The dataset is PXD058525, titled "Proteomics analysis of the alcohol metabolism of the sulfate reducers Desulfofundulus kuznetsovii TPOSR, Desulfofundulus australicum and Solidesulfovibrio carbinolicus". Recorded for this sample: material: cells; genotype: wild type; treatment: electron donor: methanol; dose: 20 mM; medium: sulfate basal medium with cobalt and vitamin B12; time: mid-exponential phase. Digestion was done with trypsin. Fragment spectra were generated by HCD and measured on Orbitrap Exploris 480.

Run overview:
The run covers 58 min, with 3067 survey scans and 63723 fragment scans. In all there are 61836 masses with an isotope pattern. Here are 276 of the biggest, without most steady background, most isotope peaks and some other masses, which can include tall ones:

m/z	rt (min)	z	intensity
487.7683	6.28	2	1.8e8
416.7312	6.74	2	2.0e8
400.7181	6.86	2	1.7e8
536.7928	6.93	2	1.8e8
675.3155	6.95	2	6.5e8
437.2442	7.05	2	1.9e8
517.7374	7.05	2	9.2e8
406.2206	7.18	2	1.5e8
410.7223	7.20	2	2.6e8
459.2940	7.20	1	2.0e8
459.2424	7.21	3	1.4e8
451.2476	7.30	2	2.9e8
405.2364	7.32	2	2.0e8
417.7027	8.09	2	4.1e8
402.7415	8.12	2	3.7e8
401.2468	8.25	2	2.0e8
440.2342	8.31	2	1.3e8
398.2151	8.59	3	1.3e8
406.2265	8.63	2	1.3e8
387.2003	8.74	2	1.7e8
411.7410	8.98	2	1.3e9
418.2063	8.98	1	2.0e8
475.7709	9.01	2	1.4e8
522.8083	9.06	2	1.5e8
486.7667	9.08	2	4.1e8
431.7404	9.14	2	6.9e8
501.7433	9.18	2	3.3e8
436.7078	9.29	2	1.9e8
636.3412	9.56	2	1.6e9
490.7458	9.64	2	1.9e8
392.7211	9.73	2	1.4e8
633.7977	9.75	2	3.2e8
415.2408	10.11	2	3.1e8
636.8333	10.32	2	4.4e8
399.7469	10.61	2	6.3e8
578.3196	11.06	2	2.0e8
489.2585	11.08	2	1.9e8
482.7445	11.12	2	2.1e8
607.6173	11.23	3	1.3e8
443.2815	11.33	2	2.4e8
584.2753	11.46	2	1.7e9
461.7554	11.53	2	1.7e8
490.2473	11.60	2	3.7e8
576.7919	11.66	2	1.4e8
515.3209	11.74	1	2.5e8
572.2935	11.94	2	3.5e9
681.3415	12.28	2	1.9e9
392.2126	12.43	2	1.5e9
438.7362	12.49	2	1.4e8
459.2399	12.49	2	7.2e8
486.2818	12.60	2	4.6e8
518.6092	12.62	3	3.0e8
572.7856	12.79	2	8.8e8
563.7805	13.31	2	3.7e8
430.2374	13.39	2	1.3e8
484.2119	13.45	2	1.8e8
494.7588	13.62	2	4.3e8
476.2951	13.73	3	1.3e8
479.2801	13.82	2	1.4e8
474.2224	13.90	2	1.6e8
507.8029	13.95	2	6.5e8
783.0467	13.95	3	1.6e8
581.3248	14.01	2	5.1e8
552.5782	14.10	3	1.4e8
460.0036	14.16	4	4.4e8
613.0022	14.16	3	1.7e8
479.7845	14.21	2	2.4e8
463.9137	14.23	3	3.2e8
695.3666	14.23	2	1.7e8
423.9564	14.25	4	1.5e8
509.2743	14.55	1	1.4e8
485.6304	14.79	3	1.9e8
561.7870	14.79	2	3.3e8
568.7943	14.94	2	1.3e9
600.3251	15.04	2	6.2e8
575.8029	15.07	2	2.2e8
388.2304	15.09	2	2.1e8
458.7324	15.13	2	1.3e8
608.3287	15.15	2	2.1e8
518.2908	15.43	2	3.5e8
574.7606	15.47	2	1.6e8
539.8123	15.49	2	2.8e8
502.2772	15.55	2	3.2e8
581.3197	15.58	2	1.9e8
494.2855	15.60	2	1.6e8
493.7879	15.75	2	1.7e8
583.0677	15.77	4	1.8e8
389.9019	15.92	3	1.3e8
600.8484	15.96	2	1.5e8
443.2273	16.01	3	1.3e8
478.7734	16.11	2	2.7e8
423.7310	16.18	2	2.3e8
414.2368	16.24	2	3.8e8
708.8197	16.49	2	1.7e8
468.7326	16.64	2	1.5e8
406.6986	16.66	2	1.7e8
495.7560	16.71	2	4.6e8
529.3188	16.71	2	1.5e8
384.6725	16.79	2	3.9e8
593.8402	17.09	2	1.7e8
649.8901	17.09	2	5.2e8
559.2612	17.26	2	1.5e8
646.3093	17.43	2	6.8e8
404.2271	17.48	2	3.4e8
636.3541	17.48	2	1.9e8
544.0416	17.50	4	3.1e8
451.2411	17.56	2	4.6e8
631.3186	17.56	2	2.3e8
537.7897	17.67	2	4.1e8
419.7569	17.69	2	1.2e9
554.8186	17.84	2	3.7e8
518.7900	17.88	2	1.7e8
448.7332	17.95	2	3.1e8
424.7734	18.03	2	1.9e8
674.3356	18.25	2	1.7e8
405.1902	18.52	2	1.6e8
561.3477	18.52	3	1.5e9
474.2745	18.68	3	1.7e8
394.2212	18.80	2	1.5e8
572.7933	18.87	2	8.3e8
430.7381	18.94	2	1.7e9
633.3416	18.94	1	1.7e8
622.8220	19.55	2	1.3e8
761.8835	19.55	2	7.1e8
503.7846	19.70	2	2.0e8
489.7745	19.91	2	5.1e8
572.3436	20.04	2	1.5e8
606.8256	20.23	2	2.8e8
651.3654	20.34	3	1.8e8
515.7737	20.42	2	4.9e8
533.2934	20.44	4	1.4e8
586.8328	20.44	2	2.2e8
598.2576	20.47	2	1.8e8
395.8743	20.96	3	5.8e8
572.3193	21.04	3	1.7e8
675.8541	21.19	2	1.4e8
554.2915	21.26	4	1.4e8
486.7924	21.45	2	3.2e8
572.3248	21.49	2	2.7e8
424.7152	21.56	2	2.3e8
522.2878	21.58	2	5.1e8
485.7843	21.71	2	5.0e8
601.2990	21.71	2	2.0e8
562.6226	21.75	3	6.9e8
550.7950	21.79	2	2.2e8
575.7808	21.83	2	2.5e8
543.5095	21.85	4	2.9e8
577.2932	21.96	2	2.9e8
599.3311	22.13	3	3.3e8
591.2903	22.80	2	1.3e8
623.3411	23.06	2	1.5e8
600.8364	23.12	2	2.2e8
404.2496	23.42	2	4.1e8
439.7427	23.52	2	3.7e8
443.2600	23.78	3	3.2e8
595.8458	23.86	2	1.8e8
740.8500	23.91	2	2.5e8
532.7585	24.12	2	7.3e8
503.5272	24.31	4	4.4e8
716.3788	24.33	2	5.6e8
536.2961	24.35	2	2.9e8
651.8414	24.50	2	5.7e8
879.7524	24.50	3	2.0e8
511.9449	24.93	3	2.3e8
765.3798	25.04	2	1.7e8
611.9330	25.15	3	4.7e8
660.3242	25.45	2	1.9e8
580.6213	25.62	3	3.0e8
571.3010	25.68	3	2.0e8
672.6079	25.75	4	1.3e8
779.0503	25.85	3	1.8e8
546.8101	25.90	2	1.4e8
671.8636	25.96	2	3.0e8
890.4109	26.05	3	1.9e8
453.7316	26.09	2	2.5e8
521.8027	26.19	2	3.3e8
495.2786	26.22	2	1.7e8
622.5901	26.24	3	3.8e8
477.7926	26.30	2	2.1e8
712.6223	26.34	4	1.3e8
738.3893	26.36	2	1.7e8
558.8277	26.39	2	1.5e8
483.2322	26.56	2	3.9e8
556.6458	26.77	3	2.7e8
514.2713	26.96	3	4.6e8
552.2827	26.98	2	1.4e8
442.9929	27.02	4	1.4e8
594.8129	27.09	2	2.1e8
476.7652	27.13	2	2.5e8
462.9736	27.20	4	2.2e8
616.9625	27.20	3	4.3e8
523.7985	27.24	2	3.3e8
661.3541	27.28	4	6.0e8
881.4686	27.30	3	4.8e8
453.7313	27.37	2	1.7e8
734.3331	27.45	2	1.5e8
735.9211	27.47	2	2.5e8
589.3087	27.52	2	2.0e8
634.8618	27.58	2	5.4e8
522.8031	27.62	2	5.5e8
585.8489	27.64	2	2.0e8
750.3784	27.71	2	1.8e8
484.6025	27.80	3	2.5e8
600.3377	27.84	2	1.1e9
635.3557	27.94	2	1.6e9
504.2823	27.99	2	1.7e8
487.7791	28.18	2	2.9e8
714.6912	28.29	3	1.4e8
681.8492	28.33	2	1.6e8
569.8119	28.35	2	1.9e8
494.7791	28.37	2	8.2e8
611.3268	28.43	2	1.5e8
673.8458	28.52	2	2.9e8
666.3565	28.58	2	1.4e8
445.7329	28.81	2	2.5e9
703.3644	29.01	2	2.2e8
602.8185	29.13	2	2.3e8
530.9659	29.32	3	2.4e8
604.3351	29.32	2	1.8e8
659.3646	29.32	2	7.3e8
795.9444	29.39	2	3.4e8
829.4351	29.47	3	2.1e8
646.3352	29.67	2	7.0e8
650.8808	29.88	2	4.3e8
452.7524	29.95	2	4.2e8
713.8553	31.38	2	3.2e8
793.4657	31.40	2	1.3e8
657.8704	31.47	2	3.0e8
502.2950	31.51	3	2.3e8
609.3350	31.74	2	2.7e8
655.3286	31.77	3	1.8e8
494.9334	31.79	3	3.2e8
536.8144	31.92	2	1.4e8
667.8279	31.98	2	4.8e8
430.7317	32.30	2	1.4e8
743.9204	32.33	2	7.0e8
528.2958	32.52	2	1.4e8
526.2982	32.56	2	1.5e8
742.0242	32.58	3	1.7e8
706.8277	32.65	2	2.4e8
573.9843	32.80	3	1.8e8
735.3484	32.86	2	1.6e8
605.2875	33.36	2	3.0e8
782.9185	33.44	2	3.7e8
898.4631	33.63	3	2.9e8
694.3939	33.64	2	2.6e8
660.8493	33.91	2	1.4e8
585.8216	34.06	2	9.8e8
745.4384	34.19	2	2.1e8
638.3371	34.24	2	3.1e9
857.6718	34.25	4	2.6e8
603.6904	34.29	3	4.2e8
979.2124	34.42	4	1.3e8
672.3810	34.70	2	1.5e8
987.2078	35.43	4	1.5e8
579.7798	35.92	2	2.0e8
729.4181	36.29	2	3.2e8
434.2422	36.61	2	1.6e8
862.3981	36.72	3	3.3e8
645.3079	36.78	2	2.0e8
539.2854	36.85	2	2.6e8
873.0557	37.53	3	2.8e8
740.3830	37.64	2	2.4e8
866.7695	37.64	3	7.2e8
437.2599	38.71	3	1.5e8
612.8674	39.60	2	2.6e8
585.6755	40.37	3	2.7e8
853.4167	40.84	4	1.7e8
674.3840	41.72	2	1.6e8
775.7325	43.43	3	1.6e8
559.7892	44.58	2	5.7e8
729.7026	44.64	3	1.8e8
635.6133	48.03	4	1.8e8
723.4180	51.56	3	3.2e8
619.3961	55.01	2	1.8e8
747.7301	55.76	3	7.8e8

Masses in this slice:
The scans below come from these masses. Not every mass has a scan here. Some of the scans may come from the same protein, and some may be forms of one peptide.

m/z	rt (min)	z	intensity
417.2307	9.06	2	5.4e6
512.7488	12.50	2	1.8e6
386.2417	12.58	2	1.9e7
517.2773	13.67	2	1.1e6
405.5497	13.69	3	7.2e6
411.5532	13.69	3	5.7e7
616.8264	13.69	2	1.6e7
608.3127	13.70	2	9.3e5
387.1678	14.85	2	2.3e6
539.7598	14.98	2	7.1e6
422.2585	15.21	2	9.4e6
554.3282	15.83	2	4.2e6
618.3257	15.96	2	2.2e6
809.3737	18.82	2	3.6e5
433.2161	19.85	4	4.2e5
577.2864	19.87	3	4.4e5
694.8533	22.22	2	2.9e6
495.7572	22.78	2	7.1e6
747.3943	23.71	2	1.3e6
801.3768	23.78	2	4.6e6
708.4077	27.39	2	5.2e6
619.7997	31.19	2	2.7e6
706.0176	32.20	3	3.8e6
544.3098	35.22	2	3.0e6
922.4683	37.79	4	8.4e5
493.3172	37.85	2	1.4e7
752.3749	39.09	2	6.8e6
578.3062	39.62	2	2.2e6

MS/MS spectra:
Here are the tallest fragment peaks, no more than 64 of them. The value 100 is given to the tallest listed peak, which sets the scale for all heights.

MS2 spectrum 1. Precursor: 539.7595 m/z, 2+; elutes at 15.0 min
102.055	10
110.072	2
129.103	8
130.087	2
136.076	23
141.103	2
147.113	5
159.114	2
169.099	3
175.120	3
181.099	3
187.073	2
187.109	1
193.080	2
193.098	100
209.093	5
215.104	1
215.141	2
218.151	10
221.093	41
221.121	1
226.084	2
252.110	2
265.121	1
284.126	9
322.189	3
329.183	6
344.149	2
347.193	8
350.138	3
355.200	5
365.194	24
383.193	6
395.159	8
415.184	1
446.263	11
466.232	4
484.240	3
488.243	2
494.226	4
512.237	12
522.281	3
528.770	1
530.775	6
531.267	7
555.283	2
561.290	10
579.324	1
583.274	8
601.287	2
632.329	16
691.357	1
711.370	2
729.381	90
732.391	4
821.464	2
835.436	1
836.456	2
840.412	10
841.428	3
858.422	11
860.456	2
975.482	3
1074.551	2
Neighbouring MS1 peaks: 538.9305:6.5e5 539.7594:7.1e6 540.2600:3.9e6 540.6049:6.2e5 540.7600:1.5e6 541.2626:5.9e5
Possible sequences:
* GYEPADVEAK | 99%
Assignments:
- 147.113: y(1)
- 218.151: y(2)
- 347.193: y(3)
- 446.263: y(4)
- 561.290: y(5)
- 632.329: y(6)
- 729.381: y(7)
- 365.194: y(7) 2+
- 858.422: y(8)
- 221.093: b(2)
- 350.138: b(3)
- 129.103: y(1)-H2O
- 130.087: y(1)-NH3
- 329.183: y(3)-H2O
- 711.370: y(7)-H2O
- 840.412: y(8)-H2O
- 193.098: a(2)
- 141.103: int(PA-CO)
- 169.099: int(PA)
- 187.073: int(AD)
- 187.109: int(DV-CO)
- 215.104: int(DV)
- 284.126: int(PAD)
- 344.149: int(DVE)
- 383.193: int(PADV)
- 415.184: int(ADVE)
- 512.237: int(PADVE)
- 583.274: int(PADVEA)
- 102.055: imm. E
- 136.076: imm. Y
Probably mixed in: ENSTIVDGAGDGDKIK (3+, m/z 540.27): y(7) 732.391, y(9) 860.456, y(10) 975.482, y(11) 1074.551

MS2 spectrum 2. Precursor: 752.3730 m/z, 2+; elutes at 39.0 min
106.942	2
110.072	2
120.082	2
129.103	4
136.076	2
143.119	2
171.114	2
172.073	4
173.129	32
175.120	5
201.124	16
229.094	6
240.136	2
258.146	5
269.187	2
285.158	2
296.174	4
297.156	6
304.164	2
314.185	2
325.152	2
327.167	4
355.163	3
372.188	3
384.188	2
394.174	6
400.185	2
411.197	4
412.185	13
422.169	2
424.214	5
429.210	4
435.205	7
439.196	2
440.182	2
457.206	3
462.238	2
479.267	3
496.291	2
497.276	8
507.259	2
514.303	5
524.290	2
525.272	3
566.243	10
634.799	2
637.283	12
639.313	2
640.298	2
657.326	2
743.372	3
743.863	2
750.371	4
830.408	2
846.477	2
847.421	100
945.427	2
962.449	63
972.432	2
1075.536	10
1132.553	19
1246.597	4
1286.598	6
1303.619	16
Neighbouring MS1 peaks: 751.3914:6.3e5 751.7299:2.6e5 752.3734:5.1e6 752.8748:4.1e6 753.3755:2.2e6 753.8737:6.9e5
Possible sequences:
* SLGNGIDPLAMMER | 99%
Assignments:
- 175.120: y(1)
- 304.164: y(2)
- 435.205: y(3)
- 566.243: y(4)
- 637.283: y(5)
- 750.371: y(6)
- 847.421: y(7)
- 424.214: y(7) 2+
- 962.449: y(8)
- 1075.536: y(9)
- 1132.553: y(10)
- 1246.597: y(11)
- 1303.619: y(12)
- 201.124: b(2)
- 258.146: b(3)
- 372.188: b(4)
- 429.210: b(5)
- 657.326: b(7)
- 945.427: y(8)-NH3
- 1286.598: y(12)-NH3
- 240.136: b(3)-H2O
- 355.163: b(4)-NH3
- 411.197: b(5)-H2O
- 412.185: b(5)-NH3
- 524.290: b(6)-H2O
- 525.272: b(6)-NH3
- 639.313: b(7)-H2O
- 640.298: b(7)-NH3
- 173.129: a(2)
- 743.372: precursor-H2O 2+
- 743.863: precursor-NH3 2+
- 143.119: int(LG-CO)
- 171.114: int(LG)
- 172.073: int(GN)
- 229.094: int(GNG)
- 285.158: int(LGN)
- 400.185: int(NGID)

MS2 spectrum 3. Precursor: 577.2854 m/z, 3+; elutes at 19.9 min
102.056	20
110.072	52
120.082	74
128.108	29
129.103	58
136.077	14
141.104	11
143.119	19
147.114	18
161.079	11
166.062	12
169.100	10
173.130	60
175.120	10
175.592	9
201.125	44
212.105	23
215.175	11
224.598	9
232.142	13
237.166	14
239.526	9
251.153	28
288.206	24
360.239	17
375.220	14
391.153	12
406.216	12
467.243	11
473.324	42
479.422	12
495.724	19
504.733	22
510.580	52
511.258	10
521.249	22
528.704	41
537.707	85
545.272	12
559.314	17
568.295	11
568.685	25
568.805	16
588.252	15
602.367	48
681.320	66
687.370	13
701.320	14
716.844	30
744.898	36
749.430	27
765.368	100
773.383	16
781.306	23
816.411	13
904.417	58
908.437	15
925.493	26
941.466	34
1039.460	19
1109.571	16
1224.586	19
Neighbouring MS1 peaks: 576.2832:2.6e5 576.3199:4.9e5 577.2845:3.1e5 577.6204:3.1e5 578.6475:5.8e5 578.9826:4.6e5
Possible sequences:
* VTPAHDMNDFELGRK | 99%
Assignments:
- 147.114: y(1)
- 360.239: y(3)
- 473.324: y(4)
- 237.166: y(4) 2+
- 602.367: y(5)
- 375.220: y(6) 2+
- 1224.586: y(10)
- 681.320: y(11) 2+
- 716.844: y(12) 2+
- 765.368: y(13) 2+
- 510.580: y(13) 3+
- 201.125: b(2)
- 129.103: y(1)-H2O
- 173.130: a(2)
- 102.056: imm. E
- 110.072: imm. H
- 120.082: imm. F

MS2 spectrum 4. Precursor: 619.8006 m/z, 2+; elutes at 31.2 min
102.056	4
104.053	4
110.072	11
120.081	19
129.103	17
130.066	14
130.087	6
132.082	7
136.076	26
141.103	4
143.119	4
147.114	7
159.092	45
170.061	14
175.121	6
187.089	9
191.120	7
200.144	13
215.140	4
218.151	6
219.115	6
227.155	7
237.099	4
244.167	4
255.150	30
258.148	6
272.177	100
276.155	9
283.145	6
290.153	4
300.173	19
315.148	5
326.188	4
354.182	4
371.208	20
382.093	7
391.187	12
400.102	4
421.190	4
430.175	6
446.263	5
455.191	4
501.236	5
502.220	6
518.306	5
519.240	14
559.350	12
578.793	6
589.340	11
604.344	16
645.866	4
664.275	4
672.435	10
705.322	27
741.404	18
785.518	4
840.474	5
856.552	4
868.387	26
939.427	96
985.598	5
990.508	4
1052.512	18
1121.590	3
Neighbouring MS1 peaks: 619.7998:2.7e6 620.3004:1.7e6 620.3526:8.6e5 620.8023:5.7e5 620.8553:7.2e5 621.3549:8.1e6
Possible sequences:
* WIAYWQDEK | 99%
Assignments:
- 147.114: y(1)
- 276.155: y(2)
- 391.187: y(3)
- 519.240: y(4)
- 705.322: y(5)
- 868.387: y(6)
- 939.427: y(7)
- 1052.512: y(8)
- 300.173: b(2)
- 371.208: b(3)
- 129.103: y(1)-H2O
- 130.087: y(1)-NH3
- 258.148: y(2)-H2O
- 501.236: y(4)-H2O
- 502.220: y(4)-NH3
- 272.177: a(2)
- 315.148: int(WQ)
- 421.190: int(AYW)
- 430.175: int(WQD)
- 102.056: imm. E
- 136.076: imm. Y
- 159.092: imm. W

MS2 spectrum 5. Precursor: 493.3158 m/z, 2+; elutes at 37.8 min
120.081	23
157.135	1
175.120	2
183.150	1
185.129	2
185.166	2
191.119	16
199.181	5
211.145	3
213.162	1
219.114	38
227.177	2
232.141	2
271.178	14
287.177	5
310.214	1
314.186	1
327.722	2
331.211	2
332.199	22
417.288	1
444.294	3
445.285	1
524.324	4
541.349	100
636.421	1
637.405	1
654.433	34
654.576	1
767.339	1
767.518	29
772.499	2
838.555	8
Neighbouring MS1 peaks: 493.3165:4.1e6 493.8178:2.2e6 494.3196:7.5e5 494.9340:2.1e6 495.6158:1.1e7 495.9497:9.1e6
Possible sequences:
* FAILPLVGR | 99%
Assignments:
- 175.120: y(1)
- 232.141: y(2)
- 331.211: y(3)
- 444.294: y(4)
- 541.349: y(5)
- 271.178: y(5) 2+
- 654.433: y(6)
- 327.722: y(6) 2+
- 767.518: y(7)
- 838.555: y(8)
- 219.114: b(2)
- 332.199: b(3)
- 445.285: b(4)
- 314.186: b(3)-H2O
- 524.324: b(5)-H2O
- 637.405: b(6)-H2O
- 191.119: a(2)
- 417.288: a(4)
- 157.135: int(AI-CO)
- 183.150: int(LP-CO)
- 185.129: int(AI)
- 185.166: int(LV-CO)
- 199.181: int(IL-CO)
- 211.145: int(LP)
- 213.162: int(LV)
- 227.177: int(IL)
- 310.214: int(PLV)
- 120.081: imm. F

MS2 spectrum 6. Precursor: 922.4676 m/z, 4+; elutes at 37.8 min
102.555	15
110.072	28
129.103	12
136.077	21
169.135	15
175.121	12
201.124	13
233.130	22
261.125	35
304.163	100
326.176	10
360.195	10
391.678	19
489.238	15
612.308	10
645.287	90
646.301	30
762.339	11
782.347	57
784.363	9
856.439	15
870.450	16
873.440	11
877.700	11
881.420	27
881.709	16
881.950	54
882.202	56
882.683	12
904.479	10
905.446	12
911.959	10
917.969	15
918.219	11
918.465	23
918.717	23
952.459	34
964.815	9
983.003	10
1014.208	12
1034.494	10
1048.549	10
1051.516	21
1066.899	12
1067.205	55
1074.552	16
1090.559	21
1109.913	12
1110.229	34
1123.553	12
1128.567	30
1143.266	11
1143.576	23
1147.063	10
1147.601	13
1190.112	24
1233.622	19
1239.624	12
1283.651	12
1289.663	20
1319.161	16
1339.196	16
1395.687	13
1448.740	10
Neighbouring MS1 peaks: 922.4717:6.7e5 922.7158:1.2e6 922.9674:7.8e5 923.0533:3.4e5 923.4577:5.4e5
Possible sequences:
* YPVEGTDTFVTVATTRPETLLGDTAVAVHPEDER | 90%
Assignments:
- 175.121: y(1)
- 304.163: y(2)
- 645.287: y(5)
- 782.347: y(6)
- 391.678: y(6) 2+
- 881.420: y(7)
- 952.459: y(8)
- 1051.516: y(9)
- 612.308: y(11) 2+
- 1289.663: y(24) 2+
- 1339.196: y(25) 2+
- 261.125: b(2)
- 360.195: b(3)
- 489.238: b(4)
- 762.339: b(7)
- 918.465: b(17) 2+
- 983.003: b(18) 2+
- 1128.567: b(32) 3+
- 1034.494: y(9)-NH3
- 233.130: a(2)
- 917.969: precursor-H2O 4+
- 918.219: precursor-NH3 4+
- 201.124: int(VT)
- 110.072: imm. H
- 136.077: imm. Y

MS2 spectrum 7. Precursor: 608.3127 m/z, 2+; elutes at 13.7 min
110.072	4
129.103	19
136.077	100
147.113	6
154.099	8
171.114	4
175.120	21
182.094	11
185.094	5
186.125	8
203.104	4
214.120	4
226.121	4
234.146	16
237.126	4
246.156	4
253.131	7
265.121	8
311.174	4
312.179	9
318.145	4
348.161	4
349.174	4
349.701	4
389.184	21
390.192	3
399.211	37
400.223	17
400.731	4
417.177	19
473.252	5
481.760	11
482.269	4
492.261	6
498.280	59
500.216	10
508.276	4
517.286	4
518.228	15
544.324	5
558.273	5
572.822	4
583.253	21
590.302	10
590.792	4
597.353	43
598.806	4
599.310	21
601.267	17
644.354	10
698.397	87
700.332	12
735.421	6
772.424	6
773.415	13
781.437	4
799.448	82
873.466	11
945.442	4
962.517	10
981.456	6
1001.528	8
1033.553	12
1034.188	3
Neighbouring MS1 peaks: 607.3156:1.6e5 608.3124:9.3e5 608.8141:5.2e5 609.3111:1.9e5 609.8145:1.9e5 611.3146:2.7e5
Possible sequences:
* (-17.03)-QAAYTTVVSHR | 99%
Assignments:
- 175.120: y(1)
- 312.179: y(2)
- 399.211: y(3)
- 498.280: y(4)
- 597.353: y(5)
- 698.397: y(6)
- 349.701: y(6) 2+
- 799.448: y(7)
- 400.223: y(7) 2+
- 962.517: y(8)
- 481.760: y(8) 2+
- 1033.553: y(9)
- 517.286: y(9) 2+
- 417.177: b(4)
- 518.228: b(5)
- 781.437: y(7)-H2O
- 473.252: y(8)-NH3 2+
- 508.276: y(9)-H2O 2+
- 500.216: b(5)-H2O
- 601.267: b(6)-H2O
- 700.332: b(7)-H2O
- 226.121: a(3)
- 389.184: a(4)
- 599.310: precursor-H2O 2+
- 185.094: int(TT-H2O)
- 203.104: int(TT)
- 237.126: int(YT-CO)
- 265.121: int(YT)
- 110.072: imm. H
- 136.077: imm. Y

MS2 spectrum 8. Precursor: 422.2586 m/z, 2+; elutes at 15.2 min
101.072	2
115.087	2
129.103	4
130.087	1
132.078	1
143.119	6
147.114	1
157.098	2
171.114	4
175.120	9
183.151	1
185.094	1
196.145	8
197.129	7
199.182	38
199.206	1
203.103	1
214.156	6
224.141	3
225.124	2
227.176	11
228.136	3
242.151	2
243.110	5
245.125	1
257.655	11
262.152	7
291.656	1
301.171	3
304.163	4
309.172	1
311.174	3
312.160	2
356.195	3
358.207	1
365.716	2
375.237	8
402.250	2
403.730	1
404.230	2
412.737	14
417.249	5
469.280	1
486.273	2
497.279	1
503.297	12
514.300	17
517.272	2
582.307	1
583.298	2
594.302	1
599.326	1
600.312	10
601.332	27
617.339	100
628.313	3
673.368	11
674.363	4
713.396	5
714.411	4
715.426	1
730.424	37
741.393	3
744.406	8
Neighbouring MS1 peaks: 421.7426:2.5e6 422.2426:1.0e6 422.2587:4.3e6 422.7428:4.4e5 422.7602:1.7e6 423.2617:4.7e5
Possible sequences:
* ILNQISR | 98%
Assignments:
- 175.120: y(1)
- 262.152: y(2)
- 375.237: y(3)
- 503.297: y(4)
- 617.339: y(5)
- 309.172: y(5) 2+
- 730.424: y(6)
- 365.716: y(6) 2+
- 227.176: b(2)
- 469.280: b(4)
- 245.125: y(2)-NH3
- 358.207: y(3)-NH3
- 486.273: y(4)-NH3
- 599.326: y(5)-H2O
- 600.312: y(5)-NH3
- 713.396: y(6)-NH3
- 199.182: a(2)
- 214.156: int(QI-CO)
- 228.136: int(LN)
- 242.151: int(QI)
- 243.110: int(NQ)
- 356.195: int(LNQ)
- 101.072: imm. Q

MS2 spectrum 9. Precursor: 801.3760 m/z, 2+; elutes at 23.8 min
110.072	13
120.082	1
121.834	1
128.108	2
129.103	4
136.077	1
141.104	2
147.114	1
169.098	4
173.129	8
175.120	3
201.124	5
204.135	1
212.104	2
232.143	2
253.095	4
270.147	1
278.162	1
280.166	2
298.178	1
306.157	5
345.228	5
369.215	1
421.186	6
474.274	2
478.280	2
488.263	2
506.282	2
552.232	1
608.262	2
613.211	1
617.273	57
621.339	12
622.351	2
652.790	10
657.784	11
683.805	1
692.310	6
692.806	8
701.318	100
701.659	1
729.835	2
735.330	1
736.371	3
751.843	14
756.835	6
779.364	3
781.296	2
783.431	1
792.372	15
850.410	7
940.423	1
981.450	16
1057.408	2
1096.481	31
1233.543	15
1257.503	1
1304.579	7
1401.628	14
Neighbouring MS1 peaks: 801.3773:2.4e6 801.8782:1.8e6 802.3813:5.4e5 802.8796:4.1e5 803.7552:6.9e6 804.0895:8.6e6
Against scan 3, this peptide measures about 128.10 Da lighter. The peaks in common include scan 3's b(2). Moved by the same mass, divided by the ion's charge: that scan's y(3) to 232.143 (y(2) here), y(4) to 345.228 (y(3) here), y(5) to 474.274 (y(4) here), y(10) to 1096.481 (y(9) here), y(11) 2+ to 617.273 (y(10) 2+ here).
Possible sequences:
* VTPAHDMNDFELGR | 99%
Assignments:
- 175.120: y(1)
- 232.143: y(2)
- 345.228: y(3)
- 474.274: y(4)
- 621.339: y(5)
- 736.371: y(6)
- 850.410: y(7)
- 981.450: y(8)
- 1096.481: y(9)
- 1233.543: y(10)
- 617.273: y(10) 2+
- 1304.579: y(11)
- 652.790: y(11) 2+
- 1401.628: y(12)
- 701.318: y(12) 2+
- 751.843: y(13) 2+
- 201.124: b(2)
- 298.178: b(3)
- 369.215: b(4)
- 506.282: b(5)
- 608.262: y(10)-H2O 2+
- 692.310: y(12)-H2O 2+
- 692.806: y(12)-NH3 2+
- 280.166: b(3)-H2O
- 488.263: b(5)-H2O
- 173.129: a(2)
- 478.280: a(5)
- 792.372: precursor-H2O 2+
- 141.104: int(PA-CO)
- 169.098: int(PA)
- 253.095: int(HD)
- 270.147: int(TPA)
- 306.157: int(PAH)
- 421.186: int(PAHD)
- 110.072: imm. H
- 120.082: imm. F

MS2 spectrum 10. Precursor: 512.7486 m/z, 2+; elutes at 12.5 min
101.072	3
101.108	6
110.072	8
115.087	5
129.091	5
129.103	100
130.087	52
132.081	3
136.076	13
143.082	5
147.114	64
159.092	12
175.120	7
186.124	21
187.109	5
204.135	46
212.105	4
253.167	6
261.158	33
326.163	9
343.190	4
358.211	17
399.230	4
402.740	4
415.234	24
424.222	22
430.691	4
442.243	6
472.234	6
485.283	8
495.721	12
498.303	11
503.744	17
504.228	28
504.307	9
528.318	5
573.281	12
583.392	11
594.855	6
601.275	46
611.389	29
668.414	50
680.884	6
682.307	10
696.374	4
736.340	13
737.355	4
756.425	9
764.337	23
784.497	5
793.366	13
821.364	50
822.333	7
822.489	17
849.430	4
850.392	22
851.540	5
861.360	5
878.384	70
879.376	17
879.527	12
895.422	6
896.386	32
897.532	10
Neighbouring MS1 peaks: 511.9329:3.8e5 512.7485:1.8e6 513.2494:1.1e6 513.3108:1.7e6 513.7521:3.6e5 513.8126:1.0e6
Possible sequences:
* WREEYGGK | 99%
Assignments:
- 147.114: y(1)
- 204.135: y(2)
- 261.158: y(3)
- 424.222: y(4)
- 682.307: y(6)
- 343.190: b(2)
- 472.234: b(3)
- 601.275: b(4)
- 764.337: b(5)
- 821.364: b(6)
- 878.384: b(7)
- 129.103: y(1)-H2O
- 130.087: y(1)-NH3
- 186.124: y(2)-H2O
- 187.109: y(2)-NH3
- 326.163: b(2)-NH3
- 861.360: b(7)-NH3
- 430.691: b(7)-H2O 2+
- 573.281: a(4)
- 736.340: a(5)
- 793.366: a(6)
- 850.392: a(7)
- 503.744: precursor-H2O 2+
- 101.108: imm. K
- 136.076: imm. Y
- 159.092: imm. W
Probably mixed in: IREVIGPGGK (2+, m/z 513.31): y(4) 358.211, y(5) 415.234, b(4) 498.303, y(6) 528.318, b(5) 611.389, b(6) 668.414, y(8) 756.425, b(8) 822.489

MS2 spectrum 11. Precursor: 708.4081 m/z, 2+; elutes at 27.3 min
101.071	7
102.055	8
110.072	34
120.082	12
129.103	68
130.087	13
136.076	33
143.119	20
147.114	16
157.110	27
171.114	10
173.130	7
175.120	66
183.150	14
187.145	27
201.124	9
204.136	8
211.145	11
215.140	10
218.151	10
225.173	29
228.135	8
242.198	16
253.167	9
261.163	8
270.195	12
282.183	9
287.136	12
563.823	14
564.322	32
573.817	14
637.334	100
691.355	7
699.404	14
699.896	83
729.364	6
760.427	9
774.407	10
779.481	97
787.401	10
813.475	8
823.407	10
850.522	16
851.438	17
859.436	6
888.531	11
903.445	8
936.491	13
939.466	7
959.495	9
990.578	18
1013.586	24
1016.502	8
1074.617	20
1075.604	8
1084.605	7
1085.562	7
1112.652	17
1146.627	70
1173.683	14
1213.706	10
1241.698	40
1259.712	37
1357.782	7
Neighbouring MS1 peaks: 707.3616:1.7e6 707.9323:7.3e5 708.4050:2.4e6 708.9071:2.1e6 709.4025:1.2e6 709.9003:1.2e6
Possible sequences:
* RIPIIADAYVER | 99%
Assignments:
- 175.120: y(1)
- 637.334: y(5)
- 823.407: y(7)
- 936.491: y(8)
- 1146.627: y(10)
- 573.817: y(10) 2+
- 1259.712: y(11)
- 270.195: b(2)
- 779.481: b(7)
- 850.522: b(8)
- 1013.586: b(9)
- 1112.652: b(10)
- 1241.698: b(11)
- 157.110: y(1)-H2O
- 287.136: y(2)-NH3
- 253.167: b(2)-NH3
- 242.198: a(2)
- 1213.706: a(11)
- 699.404: precursor-H2O 2+
- 699.896: precursor-NH3 2+
- 183.150: int(IP-CO)
- 211.145: int(IP)
- 102.055: imm. E
- 136.076: imm. Y

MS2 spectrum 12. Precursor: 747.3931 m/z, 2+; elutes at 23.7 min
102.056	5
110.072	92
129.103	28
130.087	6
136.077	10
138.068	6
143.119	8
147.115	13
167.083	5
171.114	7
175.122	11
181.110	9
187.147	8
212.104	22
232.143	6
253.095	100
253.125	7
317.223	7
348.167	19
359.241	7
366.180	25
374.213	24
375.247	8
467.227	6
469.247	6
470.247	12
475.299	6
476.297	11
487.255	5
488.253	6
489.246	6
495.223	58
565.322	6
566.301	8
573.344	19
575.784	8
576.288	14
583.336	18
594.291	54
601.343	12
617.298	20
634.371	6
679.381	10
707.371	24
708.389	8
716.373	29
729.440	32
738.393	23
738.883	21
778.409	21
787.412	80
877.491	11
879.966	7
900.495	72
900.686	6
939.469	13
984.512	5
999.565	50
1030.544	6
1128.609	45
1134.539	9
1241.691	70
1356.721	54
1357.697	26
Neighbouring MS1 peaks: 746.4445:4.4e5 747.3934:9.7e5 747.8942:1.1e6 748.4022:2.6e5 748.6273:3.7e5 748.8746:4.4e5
Possible sequences:
* HDLEVIAVQDAAGR | 99%
Assignments:
- 175.122: y(1)
- 232.143: y(2)
- 374.213: y(4)
- 489.246: y(5)
- 617.298: y(6)
- 716.373: y(7)
- 787.412: y(8)
- 900.495: y(9)
- 999.565: y(10)
- 1128.609: y(11)
- 1241.691: y(12)
- 1356.721: y(13)
- 253.095: b(2)
- 366.180: b(3)
- 495.223: b(4)
- 594.291: b(5)
- 707.371: b(6)
- 778.409: b(7)
- 877.491: b(8)
- 348.167: b(3)-H2O
- 467.227: a(4)
- 566.301: a(5)
- 679.381: a(6)
- 738.393: precursor-H2O 2+
- 738.883: precursor-NH3 2+
- 143.119: int(AV-CO)
- 171.114: int(AV)
- 102.056: imm. E
- 110.072: imm. H

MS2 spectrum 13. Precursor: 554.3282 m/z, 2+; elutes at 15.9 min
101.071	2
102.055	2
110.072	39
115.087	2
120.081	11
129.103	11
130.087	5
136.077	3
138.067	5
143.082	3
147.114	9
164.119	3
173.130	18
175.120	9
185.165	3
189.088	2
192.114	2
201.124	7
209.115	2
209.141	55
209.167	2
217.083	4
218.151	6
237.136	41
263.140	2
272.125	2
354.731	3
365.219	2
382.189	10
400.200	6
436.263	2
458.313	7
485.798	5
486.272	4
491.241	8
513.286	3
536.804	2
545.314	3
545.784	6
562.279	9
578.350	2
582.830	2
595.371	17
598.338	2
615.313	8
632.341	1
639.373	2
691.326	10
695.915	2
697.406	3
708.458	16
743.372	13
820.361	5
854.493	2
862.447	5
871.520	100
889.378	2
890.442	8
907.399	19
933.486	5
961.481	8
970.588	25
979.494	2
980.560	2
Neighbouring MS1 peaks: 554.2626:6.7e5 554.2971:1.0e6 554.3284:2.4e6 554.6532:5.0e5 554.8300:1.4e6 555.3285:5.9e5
Possible sequences:
* HVYIHALVR | 99%
Assignments:
- 175.120: y(1)
- 458.313: y(4)
- 595.371: y(5)
- 708.458: y(6)
- 354.731: y(6) 2+
- 871.520: y(7)
- 436.263: y(7) 2+
- 970.588: y(8)
- 485.798: y(8) 2+
- 237.136: b(2)
- 400.200: b(3)
- 513.286: b(4)
- 578.350: y(5)-NH3
- 854.493: y(7)-NH3
- 382.189: b(3)-H2O
- 209.141: a(2)
- 263.140: int(VY)
- 110.072: imm. H
- 136.077: imm. Y
Probably mixed in: RESIEQFAK (2+, m/z 554.30): y(1) 147.114, y(2) 218.151, y(3) 365.219, b(4) 486.272, b(5) 615.313, b(6) 743.372, b(7) 890.442, b(8) 961.481

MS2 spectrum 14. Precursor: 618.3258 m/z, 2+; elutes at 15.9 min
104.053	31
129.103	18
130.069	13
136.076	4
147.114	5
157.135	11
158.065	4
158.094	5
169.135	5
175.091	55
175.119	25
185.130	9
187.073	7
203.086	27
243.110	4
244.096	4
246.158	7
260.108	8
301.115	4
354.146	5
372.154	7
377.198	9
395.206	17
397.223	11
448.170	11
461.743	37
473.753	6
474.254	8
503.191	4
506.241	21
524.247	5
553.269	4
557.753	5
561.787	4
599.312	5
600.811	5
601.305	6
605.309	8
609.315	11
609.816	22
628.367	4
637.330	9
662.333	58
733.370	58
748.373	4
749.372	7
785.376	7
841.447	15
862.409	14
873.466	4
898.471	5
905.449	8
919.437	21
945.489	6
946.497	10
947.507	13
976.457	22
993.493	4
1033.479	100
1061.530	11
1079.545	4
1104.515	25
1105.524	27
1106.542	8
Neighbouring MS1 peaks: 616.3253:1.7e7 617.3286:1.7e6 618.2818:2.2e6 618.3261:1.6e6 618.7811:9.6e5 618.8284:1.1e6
Possible sequences:
* LAEERIEGYR | 99%
Assignments:
- 175.119: y(1)
- 395.206: y(3)
- 524.247: y(4)
- 637.330: y(5)
- 397.223: y(6) 2+
- 461.743: y(7) 2+
- 561.787: y(9) 2+
- 185.130: b(2)
- 599.312: b(5)
- 841.447: b(7)
- 898.471: b(8)
- 1061.530: b(9)
- 158.094: y(1)-NH3
- 506.241: y(4)-H2O
- 905.449: y(7)-NH3
- 1105.524: y(9)-NH3
- 553.269: y(9)-NH3 2+
- 157.135: a(2)
- 609.315: precursor-H2O 2+
- 609.816: precursor-NH3 2+
- 136.076: imm. Y
Probably mixed in: MAGGGEAGVEMAR (2+, m/z 618.28): b(2) 203.086, y(2) 246.158, b(3) 260.108, y(3) 377.198, b(6) 503.191, y(5) 605.309, y(6) 662.333, y(7) 733.370, y(8) 862.409, y(9) 919.437, y(10) 976.457, y(11) 1033.479, y(12) 1104.515

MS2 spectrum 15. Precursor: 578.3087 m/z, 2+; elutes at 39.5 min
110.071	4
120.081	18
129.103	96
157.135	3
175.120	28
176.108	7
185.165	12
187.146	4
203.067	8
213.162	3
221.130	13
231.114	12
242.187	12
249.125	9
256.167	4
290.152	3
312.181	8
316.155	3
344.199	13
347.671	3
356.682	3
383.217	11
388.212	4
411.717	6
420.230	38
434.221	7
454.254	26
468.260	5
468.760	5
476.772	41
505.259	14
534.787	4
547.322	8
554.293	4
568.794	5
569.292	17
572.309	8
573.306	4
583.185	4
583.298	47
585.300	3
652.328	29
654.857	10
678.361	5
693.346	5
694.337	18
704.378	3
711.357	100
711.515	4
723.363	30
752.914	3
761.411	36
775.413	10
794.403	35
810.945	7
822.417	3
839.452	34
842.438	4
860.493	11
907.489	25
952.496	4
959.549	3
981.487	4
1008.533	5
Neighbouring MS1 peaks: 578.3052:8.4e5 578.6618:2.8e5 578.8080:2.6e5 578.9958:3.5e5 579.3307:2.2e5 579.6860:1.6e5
Possible sequences:
* FTLAAFAAMGR | 99%
Assignments:
- 175.120: y(1)
- 434.221: y(4)
- 505.259: y(5)
- 652.328: y(6)
- 723.363: y(7)
- 794.403: y(8)
- 907.489: y(9)
- 1008.533: y(10)
- 249.125: b(2)
- 981.487: b(10)
- 231.114: b(2)-H2O
- 344.199: b(3)-H2O
- 704.378: b(7)-H2O
- 775.413: b(8)-H2O
- 221.130: a(2)
- 256.167: int(LAA)
- 290.152: int(AAF)
- 120.081: imm. F

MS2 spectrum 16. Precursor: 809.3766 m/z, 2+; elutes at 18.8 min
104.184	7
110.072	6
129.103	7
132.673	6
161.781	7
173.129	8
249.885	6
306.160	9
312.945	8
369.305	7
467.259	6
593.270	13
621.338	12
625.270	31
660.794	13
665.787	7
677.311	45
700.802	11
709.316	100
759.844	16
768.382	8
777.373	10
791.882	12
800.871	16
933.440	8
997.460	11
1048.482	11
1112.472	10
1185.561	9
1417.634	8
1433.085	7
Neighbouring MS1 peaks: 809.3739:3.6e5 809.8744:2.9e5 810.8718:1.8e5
Compared with scan 9, this peptide measures about 16.00 Da heavier. Recurring here: scan 9's y(5). Shifted by that mass, divided by the ion's charge: that scan's y(8) to 997.460, y(9) to 1112.472, y(10) 2+ to 625.270, y(11) 2+ to 660.794, y(12) to 1417.634.
Possible sequences:
* VTPAHDM(+15.99)NDFELGR | 99%
Assignments:
- 621.338: y(5)
- 997.460: y(8)
- 1112.472: y(9)
- 625.270: y(10) 2+
- 660.794: y(11) 2+
- 1417.634: y(12)
- 709.316: y(12) 2+
- 759.844: y(13) 2+
- 1048.482: y(9)-CH4SO
- 593.270: y(10)-CH4SO 2+
- 700.802: y(12)-NH3 2+
- 173.129: a(2)
- 777.373: precursor-CH4SO 2+
- 800.871: precursor-NH3 2+
- 306.160: int(PAH)
- 110.072: imm. H

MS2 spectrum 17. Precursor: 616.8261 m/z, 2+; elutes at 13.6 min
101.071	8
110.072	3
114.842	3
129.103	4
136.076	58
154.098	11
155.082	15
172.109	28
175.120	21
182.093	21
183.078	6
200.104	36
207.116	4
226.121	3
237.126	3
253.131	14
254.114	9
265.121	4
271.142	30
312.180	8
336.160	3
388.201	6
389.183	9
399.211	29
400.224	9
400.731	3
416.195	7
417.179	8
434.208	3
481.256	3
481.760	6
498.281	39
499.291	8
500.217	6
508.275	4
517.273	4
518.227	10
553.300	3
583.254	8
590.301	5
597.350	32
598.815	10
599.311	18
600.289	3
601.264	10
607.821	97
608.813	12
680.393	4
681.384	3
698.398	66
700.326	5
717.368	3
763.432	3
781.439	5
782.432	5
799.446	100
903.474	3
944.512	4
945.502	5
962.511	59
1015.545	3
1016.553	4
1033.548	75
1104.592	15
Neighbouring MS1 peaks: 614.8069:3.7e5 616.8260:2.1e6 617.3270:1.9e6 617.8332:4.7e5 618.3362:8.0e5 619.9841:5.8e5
Against scan 7, the neutral mass is about 17.03 Da heavier. Shared peaks include that scan's y(5), y(6), y(7), y(7) 2+, y(8), y(8) 2+, y(9) and y(9) 2+. Shifted by that mass: that scan's b(4) to 434.208.
Possible sequences:
* QAAYTTVVSHR | 99%
Assignments:
- 175.120: y(1)
- 312.180: y(2)
- 399.211: y(3)
- 498.281: y(4)
- 597.350: y(5)
- 698.398: y(6)
- 799.446: y(7)
- 400.224: y(7) 2+
- 962.511: y(8)
- 481.760: y(8) 2+
- 1033.548: y(9)
- 517.273: y(9) 2+
- 1104.592: y(10)
- 200.104: b(2)
- 271.142: b(3)
- 434.208: b(4)
- 481.256: y(4)-NH3
- 680.393: y(6)-H2O
- 781.439: y(7)-H2O
- 1015.545: y(9)-H2O
- 508.275: y(9)-H2O 2+
- 182.093: b(2)-H2O
- 183.078: b(2)-NH3
- 253.131: b(3)-H2O
- 254.114: b(3)-NH3
- 416.195: b(4)-H2O
- 417.179: b(4)-NH3
- 518.227: b(5)-NH3
- 717.368: b(7)-H2O
- 101.071: a(1)
- 172.109: a(2)
- 607.821: precursor-H2O 2+
- 237.126: int(YT-CO)
- 265.121: int(YT)
- 336.160: int(AYT)
- 110.072: imm. H
- 136.076: imm. Y

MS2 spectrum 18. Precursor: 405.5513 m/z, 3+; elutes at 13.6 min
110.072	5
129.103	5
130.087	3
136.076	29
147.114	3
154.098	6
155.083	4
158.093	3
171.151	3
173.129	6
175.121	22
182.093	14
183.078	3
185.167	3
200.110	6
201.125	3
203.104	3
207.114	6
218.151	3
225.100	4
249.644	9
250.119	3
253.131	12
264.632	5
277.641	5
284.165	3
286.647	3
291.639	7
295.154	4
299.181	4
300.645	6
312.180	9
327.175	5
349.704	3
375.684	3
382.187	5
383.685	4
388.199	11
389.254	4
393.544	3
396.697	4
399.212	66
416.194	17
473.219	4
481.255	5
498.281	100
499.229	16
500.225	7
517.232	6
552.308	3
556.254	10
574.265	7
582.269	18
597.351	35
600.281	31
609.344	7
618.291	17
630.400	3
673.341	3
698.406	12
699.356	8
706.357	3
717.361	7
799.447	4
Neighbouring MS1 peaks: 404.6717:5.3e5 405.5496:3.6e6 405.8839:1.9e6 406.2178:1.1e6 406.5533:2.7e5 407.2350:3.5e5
Against scan 17, this peptide measures about 18.01 Da lighter. Recurring here: scan 17's y(1), y(2), y(3), y(4), y(5) and y(6).
Possible sequences:
* QAAYT(-18.01)TVVSHR | 60%
* anything else | 40%
Assignments:
- 175.121: y(1)
- 312.180: y(2)
- 399.212: y(3)
- 200.110: y(3) 2+
- 498.281: y(4)
- 249.644: y(4) 2+
- 597.351: y(5)
- 299.181: y(5) 2+
- 698.406: y(6)
- 349.704: y(6) 2+
- 618.291: b(6)
- 717.361: b(7)
- 158.093: y(1)-NH3
- 295.154: y(2)-NH3
- 382.187: y(3)-NH3
- 481.255: y(4)-NH3
- 182.093: b(2)-H2O
- 183.078: b(2)-NH3
- 253.131: b(3)-H2O
- 416.194: b(4)-H2O
- 499.229: b(5)-H2O
- 600.281: b(6)-H2O
- 699.356: b(7)-H2O
- 173.129: int(TV-CO)
- 201.125: int(TV)
- 225.100: int(SH)
- 284.165: int(T(-18.01)TV)
- 110.072: imm. H
- 136.076: imm. Y

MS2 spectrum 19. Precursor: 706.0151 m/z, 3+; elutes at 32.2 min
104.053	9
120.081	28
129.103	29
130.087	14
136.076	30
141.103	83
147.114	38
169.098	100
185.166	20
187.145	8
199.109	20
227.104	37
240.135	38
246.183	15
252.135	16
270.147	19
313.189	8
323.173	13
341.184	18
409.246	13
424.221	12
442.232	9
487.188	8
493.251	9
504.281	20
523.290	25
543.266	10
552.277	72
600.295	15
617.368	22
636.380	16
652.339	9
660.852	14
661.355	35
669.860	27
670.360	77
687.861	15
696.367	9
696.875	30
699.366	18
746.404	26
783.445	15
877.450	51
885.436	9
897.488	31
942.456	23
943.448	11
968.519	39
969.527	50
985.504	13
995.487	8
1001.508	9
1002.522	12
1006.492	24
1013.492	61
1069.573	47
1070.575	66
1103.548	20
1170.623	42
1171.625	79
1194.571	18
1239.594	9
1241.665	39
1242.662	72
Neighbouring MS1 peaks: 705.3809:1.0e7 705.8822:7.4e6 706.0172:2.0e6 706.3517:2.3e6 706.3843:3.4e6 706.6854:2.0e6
Possible sequences:
* FALMHVADGAPEMELSQAAK | 99%
Assignments:
- 147.114: y(1)
- 504.281: y(5)
- 617.368: y(6)
- 746.404: y(7)
- 877.450: y(8)
- 1006.492: y(9)
- 1103.548: y(10)
- 552.277: y(10) 2+
- 600.295: b(5)
- 699.366: b(6)
- 885.436: b(8)
- 942.456: b(9)
- 1013.492: b(10)
- 1239.594: b(12)
- 129.103: y(1)-H2O
- 130.087: y(1)-NH3
- 543.266: y(10)-H2O 2+
- 341.184: b(6)-H2O 2+
- 995.487: b(10)-H2O
- 985.504: a(10)
- 487.188: int(PEME)
- 104.053: imm. M
- 120.081: imm. F
Probably mixed in: APATTANFLNYVK (2+, m/z 705.38): b(2) 169.098, b(3) 240.135, y(2) 246.183, y(3) 409.246, b(5) 442.232, y(4) 523.290, y(5) 636.380, y(6) 783.445, y(7) 897.488, b(10) 1001.508, y(9) 1069.573, y(10) 1170.623, y(11) 1241.665

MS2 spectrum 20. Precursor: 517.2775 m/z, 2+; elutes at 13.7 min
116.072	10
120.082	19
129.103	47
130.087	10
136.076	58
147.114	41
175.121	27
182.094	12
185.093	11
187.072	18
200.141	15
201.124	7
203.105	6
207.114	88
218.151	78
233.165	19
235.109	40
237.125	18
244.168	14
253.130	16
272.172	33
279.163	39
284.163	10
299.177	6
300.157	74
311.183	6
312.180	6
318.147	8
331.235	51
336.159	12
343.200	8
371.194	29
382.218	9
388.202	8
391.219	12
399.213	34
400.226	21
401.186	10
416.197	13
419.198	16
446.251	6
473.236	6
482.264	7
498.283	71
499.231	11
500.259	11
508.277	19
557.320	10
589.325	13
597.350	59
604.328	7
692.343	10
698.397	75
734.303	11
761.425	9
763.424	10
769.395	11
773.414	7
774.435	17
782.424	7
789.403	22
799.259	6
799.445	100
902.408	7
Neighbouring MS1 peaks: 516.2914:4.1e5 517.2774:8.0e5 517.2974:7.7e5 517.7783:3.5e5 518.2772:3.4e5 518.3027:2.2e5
Compared with scan 17, the neutral mass is about 199.10 Da lighter. The two peak together, so the shorter may have broken off the longer in the ion source. Recurring here: that scan's y(1), y(2), y(3), y(4), y(5), y(6), y(7) and y(7) 2+. Moved by the same mass: that scan's b(4) to 235.109 (b(2) here).
Possible sequences:
* AYTTVVSHR | 99%
Assignments:
- 175.121: y(1)
- 312.180: y(2)
- 399.213: y(3)
- 498.283: y(4)
- 597.350: y(5)
- 299.177: y(5) 2+
- 698.397: y(6)
- 799.445: y(7)
- 400.226: y(7) 2+
- 235.109: b(2)
- 336.159: b(3)
- 782.424: y(7)-NH3
- 391.219: y(7)-H2O 2+
- 318.147: b(3)-H2O
- 419.198: b(4)-H2O
- 207.114: a(2)
- 508.277: precursor-H2O 2+
- 185.093: int(TT-H2O)
- 201.124: int(TV)
- 203.105: int(TT)
- 136.076: imm. Y

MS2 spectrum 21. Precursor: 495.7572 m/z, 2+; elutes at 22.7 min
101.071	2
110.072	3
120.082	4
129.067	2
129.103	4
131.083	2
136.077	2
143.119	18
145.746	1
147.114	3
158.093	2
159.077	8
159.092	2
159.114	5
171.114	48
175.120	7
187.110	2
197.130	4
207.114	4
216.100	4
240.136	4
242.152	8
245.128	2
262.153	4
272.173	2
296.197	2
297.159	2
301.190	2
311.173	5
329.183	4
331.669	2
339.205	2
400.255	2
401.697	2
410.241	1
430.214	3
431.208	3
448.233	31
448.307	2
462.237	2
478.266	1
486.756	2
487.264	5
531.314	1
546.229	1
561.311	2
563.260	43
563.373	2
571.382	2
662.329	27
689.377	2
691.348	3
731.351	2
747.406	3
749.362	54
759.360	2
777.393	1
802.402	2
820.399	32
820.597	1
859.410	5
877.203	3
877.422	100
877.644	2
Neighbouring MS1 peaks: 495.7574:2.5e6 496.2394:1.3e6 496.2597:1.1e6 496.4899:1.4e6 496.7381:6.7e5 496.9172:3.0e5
Possible sequences:
* LGASVDWSR | 99%
Assignments:
- 175.120: y(1)
- 262.153: y(2)
- 448.233: y(3)
- 563.260: y(4)
- 662.329: y(5)
- 331.669: y(5) 2+
- 749.362: y(6)
- 820.399: y(7)
- 877.422: y(8)
- 171.114: b(2)
- 242.152: b(3)
- 329.183: b(4)
- 158.093: y(1)-NH3
- 245.128: y(2)-NH3
- 431.208: y(3)-NH3
- 546.229: y(4)-NH3
- 731.351: y(6)-H2O
- 401.697: y(7)-H2O 2+
- 859.410: y(8)-H2O
- 311.173: b(4)-H2O
- 410.241: b(5)-H2O
- 143.119: a(2)
- 301.190: a(4)
- 486.756: precursor-H2O 2+
- 101.071: int(GA-CO)
- 129.067: int(GA)
- 131.083: int(AS-CO)
- 159.077: int(AS)
- 159.114: int(SV-CO)
- 187.110: int(SV)
- 216.100: int(GAS)
- 159.092: imm. W

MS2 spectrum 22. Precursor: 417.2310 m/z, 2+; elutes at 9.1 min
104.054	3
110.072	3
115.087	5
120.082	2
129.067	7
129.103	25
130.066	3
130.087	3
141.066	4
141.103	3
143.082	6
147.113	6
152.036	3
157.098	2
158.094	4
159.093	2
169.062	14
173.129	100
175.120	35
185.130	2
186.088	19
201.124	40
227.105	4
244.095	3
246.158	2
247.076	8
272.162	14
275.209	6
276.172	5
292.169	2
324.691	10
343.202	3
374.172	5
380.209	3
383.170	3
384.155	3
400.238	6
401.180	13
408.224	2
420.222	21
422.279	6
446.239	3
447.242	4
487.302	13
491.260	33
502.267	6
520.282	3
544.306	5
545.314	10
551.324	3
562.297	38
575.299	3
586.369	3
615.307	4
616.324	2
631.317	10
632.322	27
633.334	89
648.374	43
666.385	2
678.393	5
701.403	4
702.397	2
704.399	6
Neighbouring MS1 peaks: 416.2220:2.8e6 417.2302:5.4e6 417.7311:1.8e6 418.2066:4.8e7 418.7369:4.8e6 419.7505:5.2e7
Possible sequences:
* SLAAAGTSR | 98%
Assignments:
- 175.120: y(1)
- 420.222: y(4)
- 491.260: y(5)
- 562.297: y(6)
- 633.334: y(7)
- 201.124: b(2)
- 272.162: b(3)
- 343.202: b(4)
- 158.094: y(1)-NH3
- 173.129: a(2)
- 408.224: precursor-H2O 2+
- 115.087: int(AA-CO)
- 129.067: int(AG)
- 143.082: int(AA)
- 185.130: int(LA)

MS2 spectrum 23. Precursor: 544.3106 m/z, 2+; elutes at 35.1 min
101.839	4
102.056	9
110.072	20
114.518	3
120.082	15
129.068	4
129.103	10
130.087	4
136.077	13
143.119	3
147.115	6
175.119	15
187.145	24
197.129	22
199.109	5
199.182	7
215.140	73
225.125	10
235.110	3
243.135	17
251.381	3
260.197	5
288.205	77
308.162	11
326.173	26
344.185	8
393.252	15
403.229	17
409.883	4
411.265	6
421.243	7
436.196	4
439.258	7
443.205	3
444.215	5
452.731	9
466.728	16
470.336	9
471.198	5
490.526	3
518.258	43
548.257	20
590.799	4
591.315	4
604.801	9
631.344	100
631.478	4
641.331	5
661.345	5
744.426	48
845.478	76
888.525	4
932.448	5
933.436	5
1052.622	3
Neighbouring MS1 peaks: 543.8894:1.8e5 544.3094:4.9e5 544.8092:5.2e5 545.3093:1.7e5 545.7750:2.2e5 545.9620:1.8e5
Possible sequences:
* ELTLLDDIR | 90%
Assignments:
- 175.119: y(1)
- 288.205: y(2)
- 403.229: y(3)
- 518.258: y(4)
- 631.344: y(5)
- 744.426: y(6)
- 845.478: y(7)
- 243.135: b(2)
- 344.185: b(3)
- 225.125: b(2)-H2O
- 326.173: b(3)-H2O
- 439.258: b(4)-H2O
- 102.056: a(1)
- 215.140: a(2)

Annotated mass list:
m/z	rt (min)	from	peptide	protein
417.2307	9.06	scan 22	SLAAAGTSR	valS
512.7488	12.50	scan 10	WREEYGGK	valS
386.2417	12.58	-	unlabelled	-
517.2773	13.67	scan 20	AYTTVVSHR	eno
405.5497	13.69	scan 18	QAAYT(-18.01)TVVSHR (uncertain)	eno, if the peptide is right
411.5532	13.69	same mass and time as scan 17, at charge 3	QAAYTTVVSHR	eno
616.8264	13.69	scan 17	QAAYTTVVSHR	eno
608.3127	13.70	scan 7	(-17.03)-QAAYTTVVSHR	eno
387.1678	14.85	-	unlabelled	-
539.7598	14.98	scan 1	GYEPADVEAK	valS
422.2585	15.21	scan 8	ILNQISR	valS
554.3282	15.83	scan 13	HVYIHALVR	valS
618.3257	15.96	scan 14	LAEERIEGYR	valS
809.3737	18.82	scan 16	VTPAHDM(+15.99)NDFELGR	valS
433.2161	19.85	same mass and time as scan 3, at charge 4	VTPAHDMNDFELGRK	valS
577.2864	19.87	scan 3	VTPAHDMNDFELGRK	valS
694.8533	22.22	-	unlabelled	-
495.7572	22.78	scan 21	LGASVDWSR	valS
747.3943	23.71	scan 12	HDLEVIAVQDAAGR	valS
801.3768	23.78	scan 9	VTPAHDMNDFELGR	valS
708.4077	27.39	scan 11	RIPIIADAYVER	valS
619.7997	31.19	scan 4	WIAYWQDEK	valS
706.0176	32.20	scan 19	FALMHVADGAPEMELSQAAK	valS
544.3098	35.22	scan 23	ELTLLDDIR	valS
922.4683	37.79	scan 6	YPVEGTDTFVTVATTRPETLLGDTAVAVHPEDER	valS
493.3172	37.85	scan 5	FAILPLVGR	valS
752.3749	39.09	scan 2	SLGNGIDPLAMMER	valS
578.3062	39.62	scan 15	FTLAAFAAMGR	valS

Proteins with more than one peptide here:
- Scans 1, 2, 3, 4, 5, 6, 8, 9, 10, 11, 12, 13, 14, 15, 16, 19, 21, 22 and 23: 18 peptides of Valine--tRNA ligase (valS, A0A4P6HFE9, Solidesulfovibrio carbinolicus). These scans cover residues 9-27, 98-106, 121-144, 206-239, 247-267, 276-304, 331-339, 513-521, 531-544, 552-562, 566-575 and 587-606 of its 888 residues.
- Scans 7, 17 and 20: 2 peptides of Enolase (eno, A0A4P6HMR9, Solidesulfovibrio carbinolicus). These scans cover residues 356-366 of its 436 residues. Scan 18 may belong here too.